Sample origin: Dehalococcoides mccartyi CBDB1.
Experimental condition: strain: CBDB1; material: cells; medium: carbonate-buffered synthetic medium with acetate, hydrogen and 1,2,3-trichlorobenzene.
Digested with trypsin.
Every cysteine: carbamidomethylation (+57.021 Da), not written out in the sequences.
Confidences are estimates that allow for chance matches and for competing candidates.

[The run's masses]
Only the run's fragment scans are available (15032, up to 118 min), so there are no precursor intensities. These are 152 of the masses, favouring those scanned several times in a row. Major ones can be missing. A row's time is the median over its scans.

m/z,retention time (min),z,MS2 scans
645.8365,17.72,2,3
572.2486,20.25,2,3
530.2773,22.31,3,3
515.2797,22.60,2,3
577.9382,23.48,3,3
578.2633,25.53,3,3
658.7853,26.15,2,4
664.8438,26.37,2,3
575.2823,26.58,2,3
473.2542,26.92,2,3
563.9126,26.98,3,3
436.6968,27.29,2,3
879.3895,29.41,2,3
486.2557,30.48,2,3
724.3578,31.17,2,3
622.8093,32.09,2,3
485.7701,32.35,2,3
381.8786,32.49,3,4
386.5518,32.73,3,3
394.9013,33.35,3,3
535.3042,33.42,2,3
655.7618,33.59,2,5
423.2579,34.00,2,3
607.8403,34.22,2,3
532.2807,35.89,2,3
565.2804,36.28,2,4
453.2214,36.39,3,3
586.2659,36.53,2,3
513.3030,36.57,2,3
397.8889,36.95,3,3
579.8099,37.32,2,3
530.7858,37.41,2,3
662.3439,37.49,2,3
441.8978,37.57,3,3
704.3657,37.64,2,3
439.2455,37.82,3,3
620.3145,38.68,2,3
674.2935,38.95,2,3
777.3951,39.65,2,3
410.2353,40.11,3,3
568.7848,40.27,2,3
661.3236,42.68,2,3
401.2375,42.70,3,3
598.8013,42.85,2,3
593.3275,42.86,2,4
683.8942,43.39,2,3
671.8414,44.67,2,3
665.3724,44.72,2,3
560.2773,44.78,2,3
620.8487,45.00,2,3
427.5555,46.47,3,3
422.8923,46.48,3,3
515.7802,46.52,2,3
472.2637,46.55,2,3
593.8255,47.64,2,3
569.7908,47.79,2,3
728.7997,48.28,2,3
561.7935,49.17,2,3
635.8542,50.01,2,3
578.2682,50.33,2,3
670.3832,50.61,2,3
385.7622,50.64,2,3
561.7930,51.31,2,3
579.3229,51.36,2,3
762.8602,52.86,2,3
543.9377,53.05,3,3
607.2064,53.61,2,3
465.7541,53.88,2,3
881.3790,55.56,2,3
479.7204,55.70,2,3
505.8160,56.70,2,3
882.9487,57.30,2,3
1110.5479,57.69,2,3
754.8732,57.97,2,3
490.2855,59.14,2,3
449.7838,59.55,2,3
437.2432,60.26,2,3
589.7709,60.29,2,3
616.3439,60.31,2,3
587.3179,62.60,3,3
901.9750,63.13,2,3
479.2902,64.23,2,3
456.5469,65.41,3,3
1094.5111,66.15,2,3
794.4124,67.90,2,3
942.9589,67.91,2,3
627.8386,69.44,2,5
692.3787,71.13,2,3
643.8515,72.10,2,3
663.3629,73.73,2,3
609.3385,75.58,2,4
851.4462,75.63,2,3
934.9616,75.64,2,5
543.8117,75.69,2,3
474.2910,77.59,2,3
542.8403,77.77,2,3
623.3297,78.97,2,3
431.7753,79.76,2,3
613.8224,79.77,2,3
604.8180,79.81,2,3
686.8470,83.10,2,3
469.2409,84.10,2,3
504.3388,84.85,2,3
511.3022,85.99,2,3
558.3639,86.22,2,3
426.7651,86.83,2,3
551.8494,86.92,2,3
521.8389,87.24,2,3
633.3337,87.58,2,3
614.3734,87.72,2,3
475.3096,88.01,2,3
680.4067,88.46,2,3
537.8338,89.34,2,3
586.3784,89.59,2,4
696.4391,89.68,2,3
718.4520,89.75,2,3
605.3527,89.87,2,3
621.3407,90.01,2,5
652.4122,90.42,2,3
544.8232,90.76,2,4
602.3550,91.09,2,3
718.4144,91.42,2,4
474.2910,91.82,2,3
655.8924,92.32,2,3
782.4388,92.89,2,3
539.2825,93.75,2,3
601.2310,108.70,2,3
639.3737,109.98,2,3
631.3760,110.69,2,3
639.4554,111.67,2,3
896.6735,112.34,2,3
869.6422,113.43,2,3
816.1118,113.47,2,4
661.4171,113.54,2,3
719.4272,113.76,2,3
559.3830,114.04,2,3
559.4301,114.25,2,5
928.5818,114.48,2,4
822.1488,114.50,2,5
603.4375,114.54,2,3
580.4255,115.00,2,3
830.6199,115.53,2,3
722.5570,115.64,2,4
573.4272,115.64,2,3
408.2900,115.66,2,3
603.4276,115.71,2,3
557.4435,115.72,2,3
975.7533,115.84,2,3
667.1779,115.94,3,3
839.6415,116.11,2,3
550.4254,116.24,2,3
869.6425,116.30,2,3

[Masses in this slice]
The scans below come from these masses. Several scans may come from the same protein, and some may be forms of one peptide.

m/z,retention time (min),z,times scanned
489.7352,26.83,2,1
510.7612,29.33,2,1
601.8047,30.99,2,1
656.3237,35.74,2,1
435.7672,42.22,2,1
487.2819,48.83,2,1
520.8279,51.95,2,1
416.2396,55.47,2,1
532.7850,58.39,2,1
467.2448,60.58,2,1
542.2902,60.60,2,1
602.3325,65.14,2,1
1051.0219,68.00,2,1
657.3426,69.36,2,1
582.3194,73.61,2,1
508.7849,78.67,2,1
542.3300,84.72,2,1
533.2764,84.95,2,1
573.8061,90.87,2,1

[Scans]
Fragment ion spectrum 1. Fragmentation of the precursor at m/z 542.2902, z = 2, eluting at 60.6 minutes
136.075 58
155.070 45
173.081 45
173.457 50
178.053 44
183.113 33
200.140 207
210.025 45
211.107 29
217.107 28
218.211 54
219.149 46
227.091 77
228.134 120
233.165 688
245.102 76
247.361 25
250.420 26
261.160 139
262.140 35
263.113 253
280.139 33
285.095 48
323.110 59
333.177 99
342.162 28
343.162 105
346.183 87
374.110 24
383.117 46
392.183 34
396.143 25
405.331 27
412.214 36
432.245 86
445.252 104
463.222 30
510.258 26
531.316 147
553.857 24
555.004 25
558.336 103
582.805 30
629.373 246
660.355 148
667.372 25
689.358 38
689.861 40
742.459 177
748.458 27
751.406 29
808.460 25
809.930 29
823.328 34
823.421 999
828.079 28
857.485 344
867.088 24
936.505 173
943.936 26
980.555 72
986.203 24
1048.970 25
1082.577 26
Leading candidate: FLYEVVADK - 99%
Protein: Orotidine 5'-phosphate decarboxylase (pyrF, Q3ZWB0)
Matched peaks:
136.075 58 immonium Y
155.070 45 ?
173.081 45 ?
173.457 50 ?
178.053 44 ?
183.113 33 ?
200.140 207 ?
210.025 45 ?
211.107 29 ?
217.107 28 ?
218.211 54 ?
219.149 46 ?
227.091 77 ?
228.134 120 ?
233.165 688 a2
245.102 76 ?
247.361 25 ?
250.420 26 ?
261.160 139 b2
262.140 35 y2
263.113 253 ?
280.139 33 ?
285.095 48 ?
323.110 59 ?
333.177 99 y3
342.162 28 ?
343.162 105 ?
346.183 87 ?
374.110 24 ?
383.117 46 ?
392.183 34 int(YEV)
396.143 25 ?
405.331 27 ?
412.214 36 y7++
432.245 86 y4
445.252 104 ?
463.222 30 ?
510.258 26 ?
531.316 147 y5
553.857 24 ?
555.004 25 ?
558.336 103 ?
582.805 30 ?
629.373 246 ?
660.355 148 y6
667.372 25 ?
689.358 38 ?
689.861 40 ?
742.459 177 ?
748.458 27 ?
751.406 29 b6
808.460 25 ?
809.930 29 ?
823.328 34 ?
823.421 999 y7
828.079 28 ?
857.485 344 ?
867.088 24 ?
936.505 173 y8
943.936 26 ?
980.555 72 ?
986.203 24 ?
1048.970 25 ?
1082.577 26 ?
Probably mixed in: NLDIALVGNR, 2+, precursor 542.81. Ions: b2 = 228.13, b3 = 343.16, y3 = 346.18, y4 = 445.25, y5 = 558.34, y6 = 629.37, y7 = 742.46, y8 = 857.49

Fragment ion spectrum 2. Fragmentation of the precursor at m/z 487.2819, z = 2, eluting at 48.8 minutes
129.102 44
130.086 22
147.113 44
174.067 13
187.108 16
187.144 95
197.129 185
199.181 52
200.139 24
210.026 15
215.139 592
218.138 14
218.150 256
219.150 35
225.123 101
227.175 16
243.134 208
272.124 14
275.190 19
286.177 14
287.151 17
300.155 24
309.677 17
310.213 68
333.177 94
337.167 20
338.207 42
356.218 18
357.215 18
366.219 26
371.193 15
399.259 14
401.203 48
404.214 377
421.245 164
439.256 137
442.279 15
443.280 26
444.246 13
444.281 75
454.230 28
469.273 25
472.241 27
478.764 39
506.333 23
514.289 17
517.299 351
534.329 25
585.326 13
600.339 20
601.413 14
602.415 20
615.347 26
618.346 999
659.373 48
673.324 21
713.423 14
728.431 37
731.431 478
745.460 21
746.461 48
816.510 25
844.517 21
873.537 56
Leading candidate: ELITIADAK - 99%
Protein: Orotidine 5'-phosphate decarboxylase (pyrF, Q3ZWB0)
Matched peaks:
129.102 44 y1-H2O
130.086 22 y1-NH3
147.113 44 y1
174.067 13 ?
187.108 16 ?
187.144 95 ?
197.129 185 ?
199.181 52 int(LI-CO)
200.139 24 y2-H2O
210.026 15 ?
215.139 592 a2
218.138 14 ?
218.150 256 y2
219.150 35 ?
225.123 101 b2-H2O
227.175 16 int(LI)
243.134 208 b2
272.124 14 ?
275.190 19 ?
286.177 14 int(TIA)
287.151 17 ?
300.155 24 int(IAD)
309.677 17 y6++
310.213 68 ?
333.177 94 y3
337.167 20 ?
338.207 42 b3-H2O
356.218 18 b3
357.215 18 y7-H2O++
366.219 26 y7++
371.193 15 int(IADA)
399.259 14 int(ITIA)
401.203 48 int(TIAD)
404.214 377 y4
421.245 164 ?
439.256 137 b4-H2O
442.279 15 ?
443.280 26 ?
444.246 13 ?
444.281 75 ?
454.230 28 ?
469.273 25 ?
472.241 27 ?
478.764 39 p-NH3++
506.333 23 ?
514.289 17 ?
517.299 351 y5
534.329 25 ?
585.326 13 ?
600.339 20 y6-H2O
601.413 14 ?
602.415 20 ?
615.347 26 ?
618.346 999 y6
659.373 48 ?
673.324 21 ?
713.423 14 y7-H2O
728.431 37 ?
731.431 478 y7
745.460 21 ?
746.461 48 ?
816.510 25 ?
844.517 21 y8
873.537 56 ?

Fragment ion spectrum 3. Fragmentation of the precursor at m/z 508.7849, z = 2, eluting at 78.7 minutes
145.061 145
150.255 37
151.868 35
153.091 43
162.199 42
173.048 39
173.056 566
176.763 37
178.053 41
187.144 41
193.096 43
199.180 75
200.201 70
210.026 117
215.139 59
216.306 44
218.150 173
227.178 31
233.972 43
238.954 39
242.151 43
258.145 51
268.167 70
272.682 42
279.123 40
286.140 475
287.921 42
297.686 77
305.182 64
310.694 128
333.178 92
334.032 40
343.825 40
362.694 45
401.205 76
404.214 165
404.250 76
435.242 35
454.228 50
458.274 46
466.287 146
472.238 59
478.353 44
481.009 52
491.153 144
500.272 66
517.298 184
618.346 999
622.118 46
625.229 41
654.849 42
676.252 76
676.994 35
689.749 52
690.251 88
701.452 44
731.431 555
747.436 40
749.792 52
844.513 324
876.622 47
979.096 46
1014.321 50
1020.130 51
Compared with scan 2, this peptide measures about 43.01 Da heavier. Recurring here: scan 2's y2, y3, y4, y5, y6, y7 and y8. Shifted by that mass: scan 2's b2 to 286.14.
Leading candidate: [Carbamyl]-ELITIADAK - 90%
Protein: Orotidine 5'-phosphate decarboxylase (pyrF, Q3ZWB0)
Matched peaks:
145.061 145 a1
150.255 37 ?
151.868 35 ?
153.091 43 ?
162.199 42 ?
173.048 39 ?
173.056 566 b1
176.763 37 ?
178.053 41 ?
187.144 41 int(IT-CO)
193.096 43 ?
199.180 75 int(LI-CO)
200.201 70 ?
210.026 117 ?
215.139 59 int(IT)
216.306 44 ?
218.150 173 y2
227.178 31 int(LI)
233.972 43 ?
238.954 39 ?
242.151 43 ?
258.145 51 a2
268.167 70 ?
272.682 42 ?
279.123 40 ?
286.140 475 b2
287.921 42 ?
297.686 77 ?
305.182 64 ?
310.694 128 ?
333.178 92 y3
334.032 40 ?
343.825 40 ?
362.694 45 ?
401.205 76 int(TIAD)
404.214 165 y4
404.250 76 ?
435.242 35 ?
454.228 50 ?
458.274 46 ?
466.287 146 ?
472.238 59 ?
478.353 44 ?
481.009 52 ?
491.153 144 ?
500.272 66 b4
517.298 184 y5
618.346 999 y6
622.118 46 ?
625.229 41 ?
654.849 42 ?
676.252 76 ?
676.994 35 ?
689.749 52 ?
690.251 88 ?
701.452 44 ?
731.431 555 y7
747.436 40 ?
749.792 52 ?
844.513 324 y8
876.622 47 ?
979.096 46 ?
1014.321 50 ?
1020.130 51 ?

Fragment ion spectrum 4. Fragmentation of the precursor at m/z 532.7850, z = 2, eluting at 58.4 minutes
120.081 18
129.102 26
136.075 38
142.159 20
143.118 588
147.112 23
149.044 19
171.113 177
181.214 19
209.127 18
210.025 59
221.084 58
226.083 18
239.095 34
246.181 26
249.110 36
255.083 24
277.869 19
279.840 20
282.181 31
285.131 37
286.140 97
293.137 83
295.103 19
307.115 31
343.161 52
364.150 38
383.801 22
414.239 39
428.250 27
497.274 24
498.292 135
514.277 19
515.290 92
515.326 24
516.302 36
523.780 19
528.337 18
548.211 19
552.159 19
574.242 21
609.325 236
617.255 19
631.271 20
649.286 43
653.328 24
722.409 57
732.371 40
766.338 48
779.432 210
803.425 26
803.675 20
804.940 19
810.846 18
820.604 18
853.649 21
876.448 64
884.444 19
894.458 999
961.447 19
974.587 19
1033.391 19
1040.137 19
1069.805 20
Leading candidate: AVDGISFEVK - 99%
Protein: ABC transporter, ATP-binding protein (cbdbA773, A0A916KMC8)
Matched peaks:
120.081 18 immonium F
129.102 26 y1-H2O
136.075 38 ?
142.159 20 ?
143.118 588 a2
147.112 23 y1
149.044 19 ?
171.113 177 b2
181.214 19 ?
209.127 18 ?
210.025 59 ?
221.084 58 ?
226.083 18 ?
239.095 34 ?
246.181 26 y2
249.110 36 ?
255.083 24 ?
277.869 19 ?
279.840 20 ?
282.181 31 ?
285.131 37 ?
286.140 97 b3
293.137 83 ?
295.103 19 ?
307.115 31 ?
343.161 52 b4
364.150 38 int(SFE)
383.801 22 ?
414.239 39 ?
428.250 27 ?
497.274 24 ?
498.292 135 ?
514.277 19 ?
515.290 92 ?
515.326 24 ?
516.302 36 ?
523.780 19 p-H2O++
528.337 18 ?
548.211 19 ?
552.159 19 ?
574.242 21 ?
609.325 236 y5
617.255 19 ?
631.271 20 ?
649.286 43 ?
653.328 24 ?
722.409 57 y6
732.371 40 ?
766.338 48 ?
779.432 210 y7
803.425 26 ?
803.675 20 ?
804.940 19 ?
810.846 18 ?
820.604 18 ?
853.649 21 ?
876.448 64 y8-H2O
884.444 19 ?
894.458 999 y8
961.447 19 ?
974.587 19 ?
1033.391 19 ?
1040.137 19 ?
1069.805 20 ?

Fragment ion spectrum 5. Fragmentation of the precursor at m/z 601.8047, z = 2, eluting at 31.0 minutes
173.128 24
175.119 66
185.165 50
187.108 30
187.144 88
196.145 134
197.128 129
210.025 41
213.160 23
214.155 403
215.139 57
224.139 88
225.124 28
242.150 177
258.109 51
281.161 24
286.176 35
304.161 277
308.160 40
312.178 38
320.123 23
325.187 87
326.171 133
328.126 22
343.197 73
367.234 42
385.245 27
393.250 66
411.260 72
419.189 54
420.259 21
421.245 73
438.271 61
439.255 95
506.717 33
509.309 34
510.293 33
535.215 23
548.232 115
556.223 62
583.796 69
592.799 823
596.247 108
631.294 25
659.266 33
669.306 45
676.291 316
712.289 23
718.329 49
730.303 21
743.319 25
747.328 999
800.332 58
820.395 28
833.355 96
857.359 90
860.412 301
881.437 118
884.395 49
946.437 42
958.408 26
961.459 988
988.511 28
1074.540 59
Leading candidate: QITIAQEDER - 99%
Protein: histidine kinase (cbdbA646, A0A916KM68)
Matched peaks:
173.128 24 ?
175.119 66 y1
185.165 50 ?
187.108 30 ?
187.144 88 int(IT-CO)
196.145 134 ?
197.128 129 int(IT-H2O)
210.025 41 ?
213.160 23 ?
214.155 403 a2
215.139 57 int(IT)
224.139 88 b2-H2O
225.124 28 b2-NH3
242.150 177 b2
258.109 51 int(QE)
281.161 24 ?
286.176 35 int(TIA)
304.161 277 y2
308.160 40 ?
312.178 38 ?
320.123 23 ?
325.187 87 b3-H2O
326.171 133 b3-NH3
328.126 22 ?
343.197 73 b3
367.234 42 ?
385.245 27 ?
393.250 66 ?
411.260 72 ?
419.189 54 y3
420.259 21 ?
421.245 73 ?
438.271 61 b4-H2O
439.255 95 b4-NH3
506.717 33 ?
509.309 34 b5-H2O
510.293 33 b5-NH3
535.215 23 ?
548.232 115 y4
556.223 62 ?
583.796 69 ?
592.799 823 p-H2O++
596.247 108 ?
631.294 25 ?
659.266 33 y5-NH3
669.306 45 ?
676.291 316 y5
712.289 23 ?
718.329 49 ?
730.303 21 y6-NH3
743.319 25 ?
747.328 999 y6
800.332 58 ?
820.395 28 ?
833.355 96 ?
857.359 90 ?
860.412 301 y7
881.437 118 b8-H2O
884.395 49 ?
946.437 42 ?
958.408 26 ?
961.459 988 y8
988.511 28 ?
1074.540 59 y9

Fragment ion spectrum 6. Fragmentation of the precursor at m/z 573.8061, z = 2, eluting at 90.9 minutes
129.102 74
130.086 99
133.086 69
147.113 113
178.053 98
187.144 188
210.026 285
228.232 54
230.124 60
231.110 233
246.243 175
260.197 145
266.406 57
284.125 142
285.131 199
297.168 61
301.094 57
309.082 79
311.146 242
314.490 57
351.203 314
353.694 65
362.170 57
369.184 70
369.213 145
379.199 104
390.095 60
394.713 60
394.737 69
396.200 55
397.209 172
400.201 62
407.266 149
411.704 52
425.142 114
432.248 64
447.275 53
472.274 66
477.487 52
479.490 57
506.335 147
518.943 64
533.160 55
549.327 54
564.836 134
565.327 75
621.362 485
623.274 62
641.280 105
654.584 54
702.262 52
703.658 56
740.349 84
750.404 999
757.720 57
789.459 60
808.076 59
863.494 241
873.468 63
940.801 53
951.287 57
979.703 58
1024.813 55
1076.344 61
Leading candidate: [Gln->pyro-Glu]-QATLEDVFLK - 99%
Protein: ABC transporter, ATP-binding protein (cbdbA773, A0A916KMC8)
Matched peaks:
129.102 74 y1-H2O
130.086 99 y1-NH3
133.086 69 ?
147.113 113 y1
178.053 98 ?
187.144 188 ?
210.026 285 ?
228.232 54 ?
230.124 60 ?
231.110 233 ?
246.243 175 ?
260.197 145 y2
266.406 57 ?
284.125 142 b3
285.131 199 ?
297.168 61 ?
301.094 57 ?
309.082 79 ?
311.146 242 ?
314.490 57 ?
351.203 314 ?
353.694 65 ?
362.170 57 int(DVF)
369.184 70 ?
369.213 145 a4
379.199 104 b4-H2O
390.095 60 ?
394.713 60 ?
394.737 69 ?
396.200 55 ?
397.209 172 b4
400.201 62 ?
407.266 149 y3
411.704 52 ?
425.142 114 ?
432.248 64 y7++
447.275 53 ?
472.274 66 ?
477.487 52 ?
479.490 57 ?
506.335 147 y4
518.943 64 ?
533.160 55 ?
549.327 54 ?
564.836 134 ?
565.327 75 ?
621.362 485 y5
623.274 62 b6-H2O
641.280 105 b6
654.584 54 ?
702.262 52 ?
703.658 56 ?
740.349 84 b7
750.404 999 y6
757.720 57 ?
789.459 60 ?
808.076 59 ?
863.494 241 y7
873.468 63 ?
940.801 53 ?
951.287 57 ?
979.703 58 ?
1024.813 55 ?
1076.344 61 ?

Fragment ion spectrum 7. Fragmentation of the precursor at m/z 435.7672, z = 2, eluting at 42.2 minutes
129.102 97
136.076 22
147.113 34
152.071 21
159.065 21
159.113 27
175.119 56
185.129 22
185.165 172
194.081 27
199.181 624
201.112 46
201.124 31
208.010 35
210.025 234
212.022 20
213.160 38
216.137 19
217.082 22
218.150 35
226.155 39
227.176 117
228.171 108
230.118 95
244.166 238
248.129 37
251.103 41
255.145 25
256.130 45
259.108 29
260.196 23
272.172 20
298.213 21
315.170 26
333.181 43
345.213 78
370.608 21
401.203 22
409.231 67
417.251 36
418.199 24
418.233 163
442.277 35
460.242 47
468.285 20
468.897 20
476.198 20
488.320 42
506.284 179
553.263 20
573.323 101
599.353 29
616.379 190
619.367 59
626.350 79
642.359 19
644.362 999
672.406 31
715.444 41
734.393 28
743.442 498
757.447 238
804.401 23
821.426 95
Leading candidate: IIALDTPK - 99%
Protein: ABC transporter, ATP-binding protein (cbdbA773, A0A916KMC8)
Matched peaks:
129.102 97 y1-H2O
136.076 22 ?
147.113 34 y1
152.071 21 ?
159.065 21 ?
159.113 27 ?
175.119 56 ?
185.129 22 int(IA)
185.165 172 ?
194.081 27 ?
199.181 624 a2
201.112 46 ?
201.124 31 ?
208.010 35 ?
210.025 234 ?
212.022 20 ?
213.160 38 ?
216.137 19 ?
217.082 22 int(DT)
218.150 35 ?
226.155 39 y2-H2O
227.176 117 b2
228.171 108 ?
230.118 95 ?
244.166 238 y2
248.129 37 ?
251.103 41 ?
255.145 25 ?
256.130 45 ?
259.108 29 ?
260.196 23 ?
272.172 20 ?
298.213 21 b3
315.170 26 ?
333.181 43 ?
345.213 78 y3
370.608 21 ?
401.203 22 int(ALDT)
409.231 67 ?
417.251 36 ?
418.199 24 ?
418.233 163 ?
442.277 35 ?
460.242 47 y4
468.285 20 ?
468.897 20 ?
476.198 20 ?
488.320 42 ?
506.284 179 ?
553.263 20 ?
573.323 101 y5
599.353 29 ?
616.379 190 ?
619.367 59 ?
626.350 79 y6-H2O
642.359 19 ?
644.362 999 y6
672.406 31 ?
715.444 41 ?
734.393 28 ?
743.442 498 ?
757.447 238 y7
804.401 23 ?
821.426 95 ?

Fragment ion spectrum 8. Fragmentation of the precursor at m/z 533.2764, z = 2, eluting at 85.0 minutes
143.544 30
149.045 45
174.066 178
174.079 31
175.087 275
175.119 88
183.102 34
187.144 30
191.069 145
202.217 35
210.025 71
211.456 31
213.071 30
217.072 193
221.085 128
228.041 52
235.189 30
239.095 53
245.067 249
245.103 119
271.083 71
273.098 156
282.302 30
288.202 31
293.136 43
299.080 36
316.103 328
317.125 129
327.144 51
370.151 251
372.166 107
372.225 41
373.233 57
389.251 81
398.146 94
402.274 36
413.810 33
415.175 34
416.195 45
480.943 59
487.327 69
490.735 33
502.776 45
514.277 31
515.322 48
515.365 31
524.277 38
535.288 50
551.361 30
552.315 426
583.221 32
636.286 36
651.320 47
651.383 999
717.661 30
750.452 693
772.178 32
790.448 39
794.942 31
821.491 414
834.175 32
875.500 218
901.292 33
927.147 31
Leading candidate: unassigned

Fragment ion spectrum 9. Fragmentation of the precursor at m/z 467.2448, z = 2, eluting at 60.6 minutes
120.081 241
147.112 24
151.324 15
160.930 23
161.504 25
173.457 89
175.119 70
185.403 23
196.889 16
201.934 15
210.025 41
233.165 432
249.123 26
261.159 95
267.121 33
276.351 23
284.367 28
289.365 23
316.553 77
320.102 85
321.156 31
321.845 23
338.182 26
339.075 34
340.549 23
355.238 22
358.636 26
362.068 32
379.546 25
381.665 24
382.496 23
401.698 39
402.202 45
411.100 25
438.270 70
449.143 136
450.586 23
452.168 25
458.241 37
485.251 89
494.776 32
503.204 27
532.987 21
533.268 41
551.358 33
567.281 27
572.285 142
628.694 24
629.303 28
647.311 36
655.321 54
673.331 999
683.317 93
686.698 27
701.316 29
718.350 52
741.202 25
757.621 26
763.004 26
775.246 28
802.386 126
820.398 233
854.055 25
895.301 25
Leading candidate: LFTSFYR - 99%
Protein: ABC transporter, ATP-binding protein (cbdbA773, A0A916KMC8)
Matched peaks:
120.081 241 immonium F
147.112 24 ?
151.324 15 ?
160.930 23 ?
161.504 25 ?
173.457 89 ?
175.119 70 y1
185.403 23 ?
196.889 16 ?
201.934 15 ?
210.025 41 ?
233.165 432 a2
249.123 26 int(FT)
261.159 95 b2
267.121 33 ?
276.351 23 ?
284.367 28 ?
289.365 23 ?
316.553 77 ?
320.102 85 ?
321.156 31 y2-NH3
321.845 23 ?
338.182 26 y2
339.075 34 ?
340.549 23 ?
355.238 22 ?
358.636 26 ?
362.068 32 ?
379.546 25 ?
381.665 24 ?
382.496 23 ?
401.698 39 y6-H2O++
402.202 45 ?
411.100 25 ?
438.270 70 ?
449.143 136 ?
450.586 23 ?
452.168 25 ?
458.241 37 p-H2O++
485.251 89 y3
494.776 32 ?
503.204 27 ?
532.987 21 ?
533.268 41 ?
551.358 33 ?
567.281 27 ?
572.285 142 y4
628.694 24 ?
629.303 28 ?
647.311 36 ?
655.321 54 y5-H2O
673.331 999 y5
683.317 93 ?
686.698 27 ?
701.316 29 ?
718.350 52 ?
741.202 25 ?
757.621 26 ?
763.004 26 ?
775.246 28 ?
802.386 126 y6-H2O
820.398 233 y6
854.055 25 ?
895.301 25 ?

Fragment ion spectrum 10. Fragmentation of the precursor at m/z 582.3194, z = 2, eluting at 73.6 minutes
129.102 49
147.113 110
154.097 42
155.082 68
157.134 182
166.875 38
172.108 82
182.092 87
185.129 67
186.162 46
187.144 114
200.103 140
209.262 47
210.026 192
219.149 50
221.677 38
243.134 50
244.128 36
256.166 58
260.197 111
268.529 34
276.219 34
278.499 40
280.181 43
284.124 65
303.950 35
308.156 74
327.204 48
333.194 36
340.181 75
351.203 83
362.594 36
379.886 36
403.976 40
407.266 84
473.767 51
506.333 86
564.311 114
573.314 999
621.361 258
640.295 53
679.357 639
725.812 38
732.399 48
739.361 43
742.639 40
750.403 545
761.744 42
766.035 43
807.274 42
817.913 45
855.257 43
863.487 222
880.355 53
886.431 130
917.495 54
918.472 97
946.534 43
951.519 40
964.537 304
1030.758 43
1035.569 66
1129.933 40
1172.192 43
Relative to scan 6, the neutral mass is about 17.03 Da heavier. Shared peaks include scan 6's y1, y2, y3, y4, y5, y6 and y7.
Leading candidate: QATLEDVFLK - 99%
Protein: ABC transporter, ATP-binding protein (cbdbA773, A0A916KMC8)
Matched peaks:
129.102 49 y1-H2O
147.113 110 y1
154.097 42 ?
155.082 68 ?
157.134 182 ?
166.875 38 ?
172.108 82 a2
182.092 87 b2-H2O
185.129 67 ?
186.162 46 ?
187.144 114 ?
200.103 140 b2
209.262 47 ?
210.026 192 ?
219.149 50 ?
221.677 38 ?
243.134 50 int(LE)
244.128 36 ?
256.166 58 ?
260.197 111 y2
268.529 34 ?
276.219 34 ?
278.499 40 ?
280.181 43 ?
284.124 65 b3-NH3
303.950 35 ?
308.156 74 ?
327.204 48 ?
333.194 36 ?
340.181 75 ?
351.203 83 ?
362.594 36 ?
379.886 36 ?
403.976 40 ?
407.266 84 y3
473.767 51 y8-H2O++
506.333 86 y4
564.311 114 ?
573.314 999 p-H2O++
621.361 258 y5
640.295 53 b6-H2O
679.357 639 ?
725.812 38 ?
732.399 48 y6-H2O
739.361 43 b7-H2O
742.639 40 ?
750.403 545 y6
761.744 42 ?
766.035 43 ?
807.274 42 ?
817.913 45 ?
855.257 43 ?
863.487 222 y7
880.355 53 ?
886.431 130 b8-H2O
917.495 54 ?
918.472 97 ?
946.534 43 ?
951.519 40 ?
964.537 304 y8
1030.758 43 ?
1035.569 66 y9
1129.933 40 ?
1172.192 43 ?
Probably mixed in: ALAAGDM[Oxidation]SM[Oxidation]LAPFYPR, 3+, precursor 581.61. Ions: b2 = 185.13, b3 = 256.17, b4 = 327.20, y5 = 679.36, b9 = 880.36

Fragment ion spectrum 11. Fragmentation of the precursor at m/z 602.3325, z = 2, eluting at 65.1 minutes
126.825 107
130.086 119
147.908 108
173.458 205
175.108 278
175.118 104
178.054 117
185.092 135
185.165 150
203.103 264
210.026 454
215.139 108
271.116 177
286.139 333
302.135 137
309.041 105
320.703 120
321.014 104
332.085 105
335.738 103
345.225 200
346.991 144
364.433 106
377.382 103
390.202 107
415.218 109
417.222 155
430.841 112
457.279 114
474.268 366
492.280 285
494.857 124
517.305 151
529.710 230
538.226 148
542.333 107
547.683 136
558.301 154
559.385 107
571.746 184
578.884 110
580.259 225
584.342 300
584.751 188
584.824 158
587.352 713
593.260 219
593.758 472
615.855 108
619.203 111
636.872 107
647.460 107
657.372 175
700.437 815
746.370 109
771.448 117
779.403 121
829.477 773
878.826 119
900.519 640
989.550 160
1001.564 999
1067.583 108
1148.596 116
Leading candidate: TTTAEIIEGLR - 99%
Protein: ABC transporter, ATP-binding protein (cbdbA773, A0A916KMC8)
Matched peaks:
126.825 107 ?
130.086 119 ?
147.908 108 ?
173.458 205 ?
175.108 278 a2
175.118 104 y1
178.054 117 ?
185.092 135 b2-H2O
185.165 150 ?
203.103 264 b2
210.026 454 ?
215.139 108 ?
271.116 177 ?
286.139 333 b3-H2O
302.135 137 int(TAE)
309.041 105 ?
320.703 120 ?
321.014 104 ?
332.085 105 ?
335.738 103 ?
345.225 200 y3
346.991 144 ?
364.433 106 ?
377.382 103 ?
390.202 107 ?
415.218 109 int(TAEI)
417.222 155 ?
430.841 112 ?
457.279 114 ?
474.268 366 y4
492.280 285 y9-H2O++
494.857 124 ?
517.305 151 ?
529.710 230 ?
538.226 148 ?
542.333 107 ?
547.683 136 ?
558.301 154 ?
559.385 107 ?
571.746 184 ?
578.884 110 ?
580.259 225 ?
584.342 300 ?
584.751 188 ?
584.824 158 ?
587.352 713 y5
593.260 219 ?
593.758 472 ?
615.855 108 ?
619.203 111 ?
636.872 107 ?
647.460 107 ?
657.372 175 ?
700.437 815 y6
746.370 109 ?
771.448 117 ?
779.403 121 ?
829.477 773 y7
878.826 119 ?
900.519 640 y8
989.550 160 ?
1001.564 999 y9
1067.583 108 ?
1148.596 116 ?

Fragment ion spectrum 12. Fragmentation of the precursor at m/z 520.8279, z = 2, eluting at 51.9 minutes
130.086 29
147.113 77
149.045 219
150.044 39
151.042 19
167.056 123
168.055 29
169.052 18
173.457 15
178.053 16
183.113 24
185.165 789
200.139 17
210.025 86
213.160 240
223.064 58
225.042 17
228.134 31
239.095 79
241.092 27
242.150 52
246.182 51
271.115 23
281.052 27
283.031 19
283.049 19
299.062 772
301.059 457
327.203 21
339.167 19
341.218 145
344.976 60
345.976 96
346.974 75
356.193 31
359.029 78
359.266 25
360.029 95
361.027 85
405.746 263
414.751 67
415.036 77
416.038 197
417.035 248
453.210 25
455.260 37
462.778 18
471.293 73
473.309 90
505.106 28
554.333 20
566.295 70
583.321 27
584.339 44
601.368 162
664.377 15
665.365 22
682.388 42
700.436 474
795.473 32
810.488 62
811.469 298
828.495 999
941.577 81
Leading candidate: VIQVQNLVK - 99%
Protein: ABC transporter, ATP-binding protein (cbdbA773, A0A916KMC8)
Matched peaks:
130.086 29 y1-NH3
147.113 77 y1
149.045 219 ?
150.044 39 ?
151.042 19 ?
167.056 123 ?
168.055 29 ?
169.052 18 ?
173.457 15 ?
178.053 16 ?
183.113 24 ?
185.165 789 a2
200.139 17 int(QV-CO)
210.025 86 ?
213.160 240 b2
223.064 58 ?
225.042 17 ?
228.134 31 int(QV)
239.095 79 ?
241.092 27 ?
242.150 52 int(IQ)
246.182 51 y2
271.115 23 ?
281.052 27 ?
283.031 19 ?
283.049 19 ?
299.062 772 ?
301.059 457 ?
327.203 21 int(NLV)
339.167 19 ?
341.218 145 b3
344.976 60 ?
345.976 96 ?
346.974 75 ?
356.193 31 int(QVQ)
359.029 78 ?
359.266 25 y3
360.029 95 ?
361.027 85 ?
405.746 263 ?
414.751 67 y7++
415.036 77 ?
416.038 197 ?
417.035 248 ?
453.210 25 ?
455.260 37 int(VQNL)
462.778 18 y8-NH3++
471.293 73 y8++
473.309 90 y4
505.106 28 ?
554.333 20 ?
566.295 70 ?
583.321 27 ?
584.339 44 y5-NH3
601.368 162 y5
664.377 15 b6-H2O
665.365 22 b6-NH3
682.388 42 b6
700.436 474 y6
795.473 32 b7
810.488 62 ?
811.469 298 y7-NH3
828.495 999 y7
941.577 81 y8

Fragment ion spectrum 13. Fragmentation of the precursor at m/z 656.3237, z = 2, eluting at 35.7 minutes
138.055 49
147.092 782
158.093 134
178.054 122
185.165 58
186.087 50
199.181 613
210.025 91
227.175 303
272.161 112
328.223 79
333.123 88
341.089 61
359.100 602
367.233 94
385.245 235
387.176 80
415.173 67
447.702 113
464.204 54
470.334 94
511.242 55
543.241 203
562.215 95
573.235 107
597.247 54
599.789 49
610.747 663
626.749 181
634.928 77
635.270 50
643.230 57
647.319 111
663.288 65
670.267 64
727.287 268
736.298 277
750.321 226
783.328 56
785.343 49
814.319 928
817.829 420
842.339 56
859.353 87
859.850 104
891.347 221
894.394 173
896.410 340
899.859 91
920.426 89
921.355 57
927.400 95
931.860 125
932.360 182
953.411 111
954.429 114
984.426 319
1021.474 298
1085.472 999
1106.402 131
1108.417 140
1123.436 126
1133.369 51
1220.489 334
Leading candidate: IITGISGM[Oxidation]SCTR - 99%
Protein: Probable copper-transporting ATPase SynA (cbdbA908, A0A916KMI3)
Matched peaks:
138.055 49 ?
147.092 782 ?
158.093 134 y1-NH3
178.054 122 ?
185.165 58 ?
186.087 50 ?
199.181 613 a2
210.025 91 ?
227.175 303 b2
272.161 112 int(ITG)
328.223 79 b3
333.123 88 ?
341.089 61 ?
359.100 602 ?
367.233 94 b4-H2O
385.245 235 b4
387.176 80 ?
415.173 67 ?
447.702 113 ?
464.204 54 y8++
470.334 94 ?
511.242 55 y10-CH4SO++
543.241 203 y10++
562.215 95 ?
573.235 107 ?
597.247 54 ?
599.789 49 ?
610.747 663 ?
626.749 181 ?
634.928 77 ?
635.270 50 ?
643.230 57 ?
647.319 111 p-H2O++
663.288 65 y6-CH4SO
670.267 64 y5
727.287 268 y6
736.298 277 ?
750.321 226 y7-CH4SO
783.328 56 ?
785.343 49 ?
814.319 928 y7
817.829 420 ?
842.339 56 ?
859.353 87 ?
859.850 104 ?
891.347 221 ?
894.394 173 ?
896.410 340 ?
899.859 91 ?
920.426 89 y9-CH4SO
921.355 57 ?
927.400 95 y8
931.860 125 ?
932.360 182 ?
953.411 111 ?
954.429 114 ?
984.426 319 y9
1021.474 298 y10-CH4SO
1085.472 999 y10
1106.402 131 ?
1108.417 140 ?
1123.436 126 ?
1133.369 51 ?
1220.489 334 ?

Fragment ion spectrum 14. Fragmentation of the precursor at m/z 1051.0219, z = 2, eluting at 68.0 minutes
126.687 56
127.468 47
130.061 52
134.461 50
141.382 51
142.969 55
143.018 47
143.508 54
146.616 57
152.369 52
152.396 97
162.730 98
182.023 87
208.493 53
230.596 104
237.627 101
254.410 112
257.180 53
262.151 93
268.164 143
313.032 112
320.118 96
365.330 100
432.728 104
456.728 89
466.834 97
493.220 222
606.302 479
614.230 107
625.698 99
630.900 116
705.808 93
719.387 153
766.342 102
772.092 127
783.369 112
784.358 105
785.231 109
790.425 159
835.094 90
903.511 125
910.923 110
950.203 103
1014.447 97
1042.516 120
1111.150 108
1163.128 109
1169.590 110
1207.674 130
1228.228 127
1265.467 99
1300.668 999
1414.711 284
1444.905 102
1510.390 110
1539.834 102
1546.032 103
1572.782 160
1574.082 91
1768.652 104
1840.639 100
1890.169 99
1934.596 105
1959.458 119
Leading candidate: ATIENGTNPNGELAIICASR - 90%
Protein: Orotidine 5'-phosphate decarboxylase (pyrF, Q3ZWB0)
Matched peaks:
126.687 56 ?
127.468 47 ?
130.061 52 ?
134.461 50 ?
141.382 51 ?
142.969 55 ?
143.018 47 ?
143.508 54 ?
146.616 57 ?
152.369 52 ?
152.396 97 ?
162.730 98 ?
182.023 87 ?
208.493 53 ?
230.596 104 ?
237.627 101 ?
254.410 112 ?
257.180 53 ?
262.151 93 y2
268.164 143 b3-H2O
313.032 112 ?
320.118 96 ?
365.330 100 ?
432.728 104 ?
456.728 89 ?
466.834 97 ?
493.220 222 y4
606.302 479 y5
614.230 107 ?
625.698 99 ?
630.900 116 ?
705.808 93 ?
719.387 153 y6
766.342 102 ?
772.092 127 ?
783.369 112 b8-H2O
784.358 105 ?
785.231 109 ?
790.425 159 y7
835.094 90 ?
903.511 125 y8
910.923 110 ?
950.203 103 ?
1014.447 97 ?
1042.516 120 p-NH3++
1111.150 108 ?
1163.128 109 ?
1169.590 110 ?
1207.674 130 ?
1228.228 127 ?
1265.467 99 ?
1300.668 999 y12
1414.711 284 y13
1444.905 102 ?
1510.390 110 ?
1539.834 102 ?
1546.032 103 ?
1572.782 160 y15
1574.082 91 ?
1768.652 104 ?
1840.639 100 ?
1890.169 99 ?
1934.596 105 ?
1959.458 119 ?

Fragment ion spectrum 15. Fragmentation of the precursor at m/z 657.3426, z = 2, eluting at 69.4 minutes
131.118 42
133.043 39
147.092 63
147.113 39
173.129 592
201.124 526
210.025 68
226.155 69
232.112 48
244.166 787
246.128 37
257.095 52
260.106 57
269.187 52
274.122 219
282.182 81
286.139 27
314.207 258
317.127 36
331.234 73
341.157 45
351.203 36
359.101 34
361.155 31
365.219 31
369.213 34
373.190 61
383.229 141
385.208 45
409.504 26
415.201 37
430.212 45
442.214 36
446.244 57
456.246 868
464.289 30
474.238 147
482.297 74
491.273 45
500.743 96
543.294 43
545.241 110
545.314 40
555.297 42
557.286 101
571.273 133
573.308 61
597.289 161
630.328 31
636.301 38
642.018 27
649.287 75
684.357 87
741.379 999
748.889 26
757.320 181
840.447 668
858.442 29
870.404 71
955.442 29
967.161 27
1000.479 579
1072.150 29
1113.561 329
Leading candidate: SLLCVGLDPDPK - 99%
Protein: Orotidine 5'-phosphate decarboxylase (pyrF, Q3ZWB0)
Matched peaks:
131.118 42 ?
133.043 39 immonium C(cam)
147.092 63 ?
147.113 39 y1
173.129 592 a2
201.124 526 b2
210.025 68 ?
226.155 69 y2-H2O
232.112 48 int(CV-CO)
244.166 787 y2
246.128 37 int(LC-CO)
257.095 52 ?
260.106 57 int(CV)
269.187 52 ?
274.122 219 int(LC)
282.182 81 ?
286.139 27 int(GLD)
314.207 258 b3
317.127 36 int(CVG)
331.234 73 ?
341.157 45 ?
351.203 36 ?
359.101 34 ?
361.155 31 ?
365.219 31 ?
369.213 34 ?
373.190 61 int(LCV)
383.229 141 ?
385.208 45 int(VGLD)
409.504 26 ?
415.201 37 ?
430.212 45 int(LCVG)
442.214 36 ?
446.244 57 a4
456.246 868 y4
464.289 30 ?
474.238 147 b4
482.297 74 ?
491.273 45 ?
500.743 96 y9++
543.294 43 ?
545.241 110 ?
545.314 40 a5
555.297 42 b5-H2O
557.286 101 y10++
571.273 133 y5
573.308 61 b5
597.289 161 ?
630.328 31 b6
636.301 38 ?
642.018 27 ?
649.287 75 ?
684.357 87 y6
741.379 999 y7
748.889 26 ?
757.320 181 ?
840.447 668 y8
858.442 29 b8
870.404 71 ?
955.442 29 ?
967.161 27 ?
1000.479 579 y9
1072.150 29 ?
1113.561 329 y10

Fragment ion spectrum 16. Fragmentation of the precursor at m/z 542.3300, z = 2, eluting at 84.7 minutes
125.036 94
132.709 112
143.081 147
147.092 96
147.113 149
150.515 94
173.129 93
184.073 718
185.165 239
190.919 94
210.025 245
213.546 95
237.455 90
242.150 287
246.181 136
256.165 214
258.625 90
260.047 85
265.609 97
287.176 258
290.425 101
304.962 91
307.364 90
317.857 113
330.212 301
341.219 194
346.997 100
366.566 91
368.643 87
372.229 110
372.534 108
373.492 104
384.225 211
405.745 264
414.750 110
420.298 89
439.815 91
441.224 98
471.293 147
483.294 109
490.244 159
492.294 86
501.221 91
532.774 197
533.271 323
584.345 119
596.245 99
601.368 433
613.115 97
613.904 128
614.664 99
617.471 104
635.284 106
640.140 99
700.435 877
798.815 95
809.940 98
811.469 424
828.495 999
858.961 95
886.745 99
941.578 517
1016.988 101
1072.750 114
Relative to scan 12, the neutral mass is about 43.00 Da heavier. Shared peaks include scan 12's y1, y2, y5, y6, y7, y7++, y8 and y8++. Shifted by that mass: scan 12's b2 to 256.17, b3 to 384.23.
Leading candidate: [Carbamyl]-VIQVQNLVK - 85%
Protein: ABC transporter, ATP-binding protein (cbdbA773, A0A916KMC8)
Matched peaks:
125.036 94 ?
132.709 112 ?
143.081 147 b1
147.092 96 ?
147.113 149 y1
150.515 94 ?
173.129 93 ?
184.073 718 ?
185.165 239 ?
190.919 94 ?
210.025 245 ?
213.546 95 ?
237.455 90 ?
242.150 287 ?
246.181 136 y2
256.165 214 b2
258.625 90 ?
260.047 85 ?
265.609 97 ?
287.176 258 ?
290.425 101 ?
304.962 91 ?
307.364 90 ?
317.857 113 ?
330.212 301 ?
341.219 194 int(IQV)
346.997 100 ?
366.566 91 ?
368.643 87 ?
372.229 110 ?
372.534 108 ?
373.492 104 ?
384.225 211 b3
405.745 264 ?
414.750 110 y7++
420.298 89 ?
439.815 91 ?
441.224 98 ?
471.293 147 y8++
483.294 109 b4
490.244 159 ?
492.294 86 ?
501.221 91 ?
532.774 197 ?
533.271 323 ?
584.345 119 y5-NH3
596.245 99 ?
601.368 433 y5
613.115 97 ?
613.904 128 ?
614.664 99 ?
617.471 104 ?
635.284 106 ?
640.140 99 ?
700.435 877 y6
798.815 95 ?
809.940 98 ?
811.469 424 y7-NH3
828.495 999 y7
858.961 95 ?
886.745 99 ?
941.578 517 y8
1016.988 101 ?
1072.750 114 ?

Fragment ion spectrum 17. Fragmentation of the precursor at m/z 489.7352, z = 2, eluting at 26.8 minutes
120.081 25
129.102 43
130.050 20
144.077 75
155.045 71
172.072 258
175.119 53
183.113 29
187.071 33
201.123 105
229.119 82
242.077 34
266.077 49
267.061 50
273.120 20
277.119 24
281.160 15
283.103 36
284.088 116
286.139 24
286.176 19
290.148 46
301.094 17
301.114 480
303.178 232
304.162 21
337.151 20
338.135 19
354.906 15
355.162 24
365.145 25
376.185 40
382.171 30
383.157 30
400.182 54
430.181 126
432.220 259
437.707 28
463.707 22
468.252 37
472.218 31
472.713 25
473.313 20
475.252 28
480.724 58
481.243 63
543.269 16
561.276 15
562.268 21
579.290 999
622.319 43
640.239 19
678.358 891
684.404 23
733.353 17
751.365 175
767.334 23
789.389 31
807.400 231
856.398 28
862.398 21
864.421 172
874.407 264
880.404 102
Leading candidate: NGEVFEGAR - 99%
Protein: NADPH-dependent FMN reductase (cbdbA1323, A0A916KN03)
Matched peaks:
120.081 25 immonium F
129.102 43 ?
130.050 20 ?
144.077 75 a2
155.045 71 b2-NH3
172.072 258 b2
175.119 53 y1
183.113 29 ?
187.071 33 int(GE)
201.123 105 int(EV-CO)
229.119 82 int(EV)
242.077 34 ?
266.077 49 ?
267.061 50 ?
273.120 20 a3
277.119 24 int(FE)
281.160 15 ?
283.103 36 b3-H2O
284.088 116 b3-NH3
286.139 24 int(GEV)
286.176 19 ?
290.148 46 y5++
301.094 17 ?
301.114 480 b3
303.178 232 y3
304.162 21 ?
337.151 20 ?
338.135 19 ?
354.906 15 ?
355.162 24 ?
365.145 25 ?
376.185 40 int(EVF)
382.171 30 b4-H2O
383.157 30 b4-NH3
400.182 54 b4
430.181 126 ?
432.220 259 y4
437.707 28 ?
463.707 22 ?
468.252 37 ?
472.218 31 ?
472.713 25 ?
473.313 20 ?
475.252 28 ?
480.724 58 ?
481.243 63 ?
543.269 16 ?
561.276 15 y5-H2O
562.268 21 ?
579.290 999 y5
622.319 43 ?
640.239 19 ?
678.358 891 y6
684.404 23 ?
733.353 17 ?
751.365 175 ?
767.334 23 ?
789.389 31 y7-H2O
807.400 231 y7
856.398 28 ?
862.398 21 ?
864.421 172 y8
874.407 264 ?
880.404 102 ?

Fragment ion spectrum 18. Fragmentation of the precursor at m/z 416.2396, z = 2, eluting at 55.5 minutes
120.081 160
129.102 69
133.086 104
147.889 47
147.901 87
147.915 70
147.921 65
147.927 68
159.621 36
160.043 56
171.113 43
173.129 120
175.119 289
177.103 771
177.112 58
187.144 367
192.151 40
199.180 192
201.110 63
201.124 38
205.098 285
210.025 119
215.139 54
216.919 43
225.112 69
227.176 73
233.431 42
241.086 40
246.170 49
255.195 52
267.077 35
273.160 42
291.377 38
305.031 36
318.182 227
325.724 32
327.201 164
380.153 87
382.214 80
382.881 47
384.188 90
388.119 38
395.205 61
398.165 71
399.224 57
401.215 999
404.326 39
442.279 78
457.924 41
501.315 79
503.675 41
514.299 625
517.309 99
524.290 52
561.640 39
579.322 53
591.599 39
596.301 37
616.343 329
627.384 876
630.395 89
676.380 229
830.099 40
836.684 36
Leading candidate: GFLLPER - 90%
Protein: histidine kinase (cbdbA646, A0A916KM68)
Matched peaks:
120.081 160 immonium F
129.102 69 ?
133.086 104 ?
147.889 47 ?
147.901 87 ?
147.915 70 ?
147.921 65 ?
147.927 68 ?
159.621 36 ?
160.043 56 ?
171.113 43 ?
173.129 120 ?
175.119 289 y1
177.103 771 a2
177.112 58 ?
187.144 367 ?
192.151 40 ?
199.180 192 int(LL-CO)
201.110 63 ?
201.124 38 ?
205.098 285 b2
210.025 119 ?
215.139 54 ?
216.919 43 ?
225.112 69 ?
227.176 73 int(LL)
233.431 42 ?
241.086 40 ?
246.170 49 ?
255.195 52 ?
267.077 35 ?
273.160 42 ?
291.377 38 ?
305.031 36 ?
318.182 227 b3
325.724 32 ?
327.201 164 ?
380.153 87 ?
382.214 80 ?
382.881 47 ?
384.188 90 y3-NH3
388.119 38 ?
395.205 61 ?
398.165 71 ?
399.224 57 ?
401.215 999 y3
404.326 39 ?
442.279 78 ?
457.924 41 ?
501.315 79 ?
503.675 41 ?
514.299 625 y4
517.309 99 ?
524.290 52 ?
561.640 39 ?
579.322 53 ?
591.599 39 ?
596.301 37 ?
616.343 329 ?
627.384 876 y5
630.395 89 ?
676.380 229 ?
830.099 40 ?
836.684 36 ?

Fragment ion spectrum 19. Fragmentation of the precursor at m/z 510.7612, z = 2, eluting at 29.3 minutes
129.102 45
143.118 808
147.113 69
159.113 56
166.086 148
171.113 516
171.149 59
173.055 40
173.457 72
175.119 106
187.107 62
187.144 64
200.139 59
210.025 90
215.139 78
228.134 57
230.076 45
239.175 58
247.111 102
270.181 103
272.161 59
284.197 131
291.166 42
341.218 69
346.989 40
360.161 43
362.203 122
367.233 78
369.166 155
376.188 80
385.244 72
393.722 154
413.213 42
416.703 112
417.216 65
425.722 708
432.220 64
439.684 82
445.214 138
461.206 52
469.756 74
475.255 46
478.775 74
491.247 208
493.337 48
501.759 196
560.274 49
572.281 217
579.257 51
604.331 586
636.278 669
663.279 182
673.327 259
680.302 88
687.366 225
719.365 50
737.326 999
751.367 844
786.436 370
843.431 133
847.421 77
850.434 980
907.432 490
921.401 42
Leading candidate: LGLTGM[Oxidation]QER - 99%
Protein: histidine kinase (cbdbA646, A0A916KM68)
Matched peaks:
129.102 45 ?
143.118 808 a2
147.113 69 ?
159.113 56 ?
166.086 148 ?
171.113 516 b2
171.149 59 ?
173.055 40 ?
173.457 72 ?
175.119 106 y1
187.107 62 ?
187.144 64 ?
200.139 59 ?
210.025 90 ?
215.139 78 ?
228.134 57 ?
230.076 45 ?
239.175 58 ?
247.111 102 ?
270.181 103 ?
272.161 59 int(GLT)
284.197 131 b3
291.166 42 ?
341.218 69 ?
346.989 40 ?
360.161 43 y6-H2O++
362.203 122 ?
367.233 78 b4-H2O
369.166 155 y6++
376.188 80 ?
385.244 72 b4
393.722 154 ?
413.213 42 ?
416.703 112 y7-H2O++
417.216 65 ?
425.722 708 ?
432.220 64 y3
439.684 82 ?
445.214 138 y8-H2O++
461.206 52 ?
469.756 74 ?
475.255 46 ?
478.775 74 ?
491.247 208 ?
493.337 48 ?
501.759 196 p-H2O++
560.274 49 ?
572.281 217 y5-CH4SO
579.257 51 y4
604.331 586 ?
636.278 669 y5
663.279 182 ?
673.327 259 y6-CH4SO
680.302 88 ?
687.366 225 ?
719.365 50 ?
737.326 999 y6
751.367 844 ?
786.436 370 ?
843.431 133 y8-CH4SO
847.421 77 ?
850.434 980 ?
907.432 490 y8
921.401 42 ?
Probably mixed in: AVVM[Oxidation]IEAGSK, 2+, precursor 510.77. Ions: y1 = 147.11, b3 = 270.18, y3 = 291.17, y4 = 362.20, b4 = 417.22, y5 = 491.25, y6 = 604.33, y7 = 751.37, y8 = 850.43

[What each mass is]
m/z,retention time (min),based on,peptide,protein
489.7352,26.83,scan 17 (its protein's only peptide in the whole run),NGEVFEGAR,NADPH-dependent FMN reductase (A0A916KN03) (rests on one peptide)
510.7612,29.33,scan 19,LGLTGM[Oxidation]QER,cbdbA646
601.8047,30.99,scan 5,QITIAQEDER,cbdbA646
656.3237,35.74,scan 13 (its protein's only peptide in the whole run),IITGISGM[Oxidation]SCTR,cbdbA908 (rests on one peptide)
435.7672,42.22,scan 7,IIALDTPK,cbdbA773
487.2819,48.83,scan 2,ELITIADAK,pyrF
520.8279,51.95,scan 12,VIQVQNLVK,cbdbA773
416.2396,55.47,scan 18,GFLLPER,cbdbA646
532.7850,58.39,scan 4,AVDGISFEVK,cbdbA773
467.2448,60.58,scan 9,LFTSFYR,cbdbA773
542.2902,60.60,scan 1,FLYEVVADK,pyrF
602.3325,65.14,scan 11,TTTAEIIEGLR,cbdbA773
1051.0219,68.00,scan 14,ATIENGTNPNGELAIICASR,pyrF
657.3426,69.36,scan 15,SLLCVGLDPDPK,pyrF
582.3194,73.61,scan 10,QATLEDVFLK,cbdbA773
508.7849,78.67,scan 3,[Carbamyl]-ELITIADAK,pyrF
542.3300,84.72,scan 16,[Carbamyl]-VIQVQNLVK,cbdbA773
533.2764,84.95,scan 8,no label,-
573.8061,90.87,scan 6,[Gln->pyro-Glu]-QATLEDVFLK,cbdbA773

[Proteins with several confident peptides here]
- Scans 1, 2, 3, 14 and 15: 4 peptides of Orotidine 5'-phosphate decarboxylase (pyrF, Q3ZWB0). These scans cover residues 16-27, 81-89, 162-170 and 218-237 of its 270 residues.
- Scans 4, 6, 7, 9, 10, 11, 12 and 16: 6 peptides of ABC transporter, ATP-binding protein (cbdbA773, A0A916KMC8). These scans cover residues 2-10, 17-26, 42-52, 98-104, 206-213 and 288-297 of its 305 residues.
- Scans 5, 18 and 19: 3 peptides of histidine kinase (cbdbA646, A0A916KM68). These scans cover residues 163-172, 322-328 and 338-346 of its 381 residues.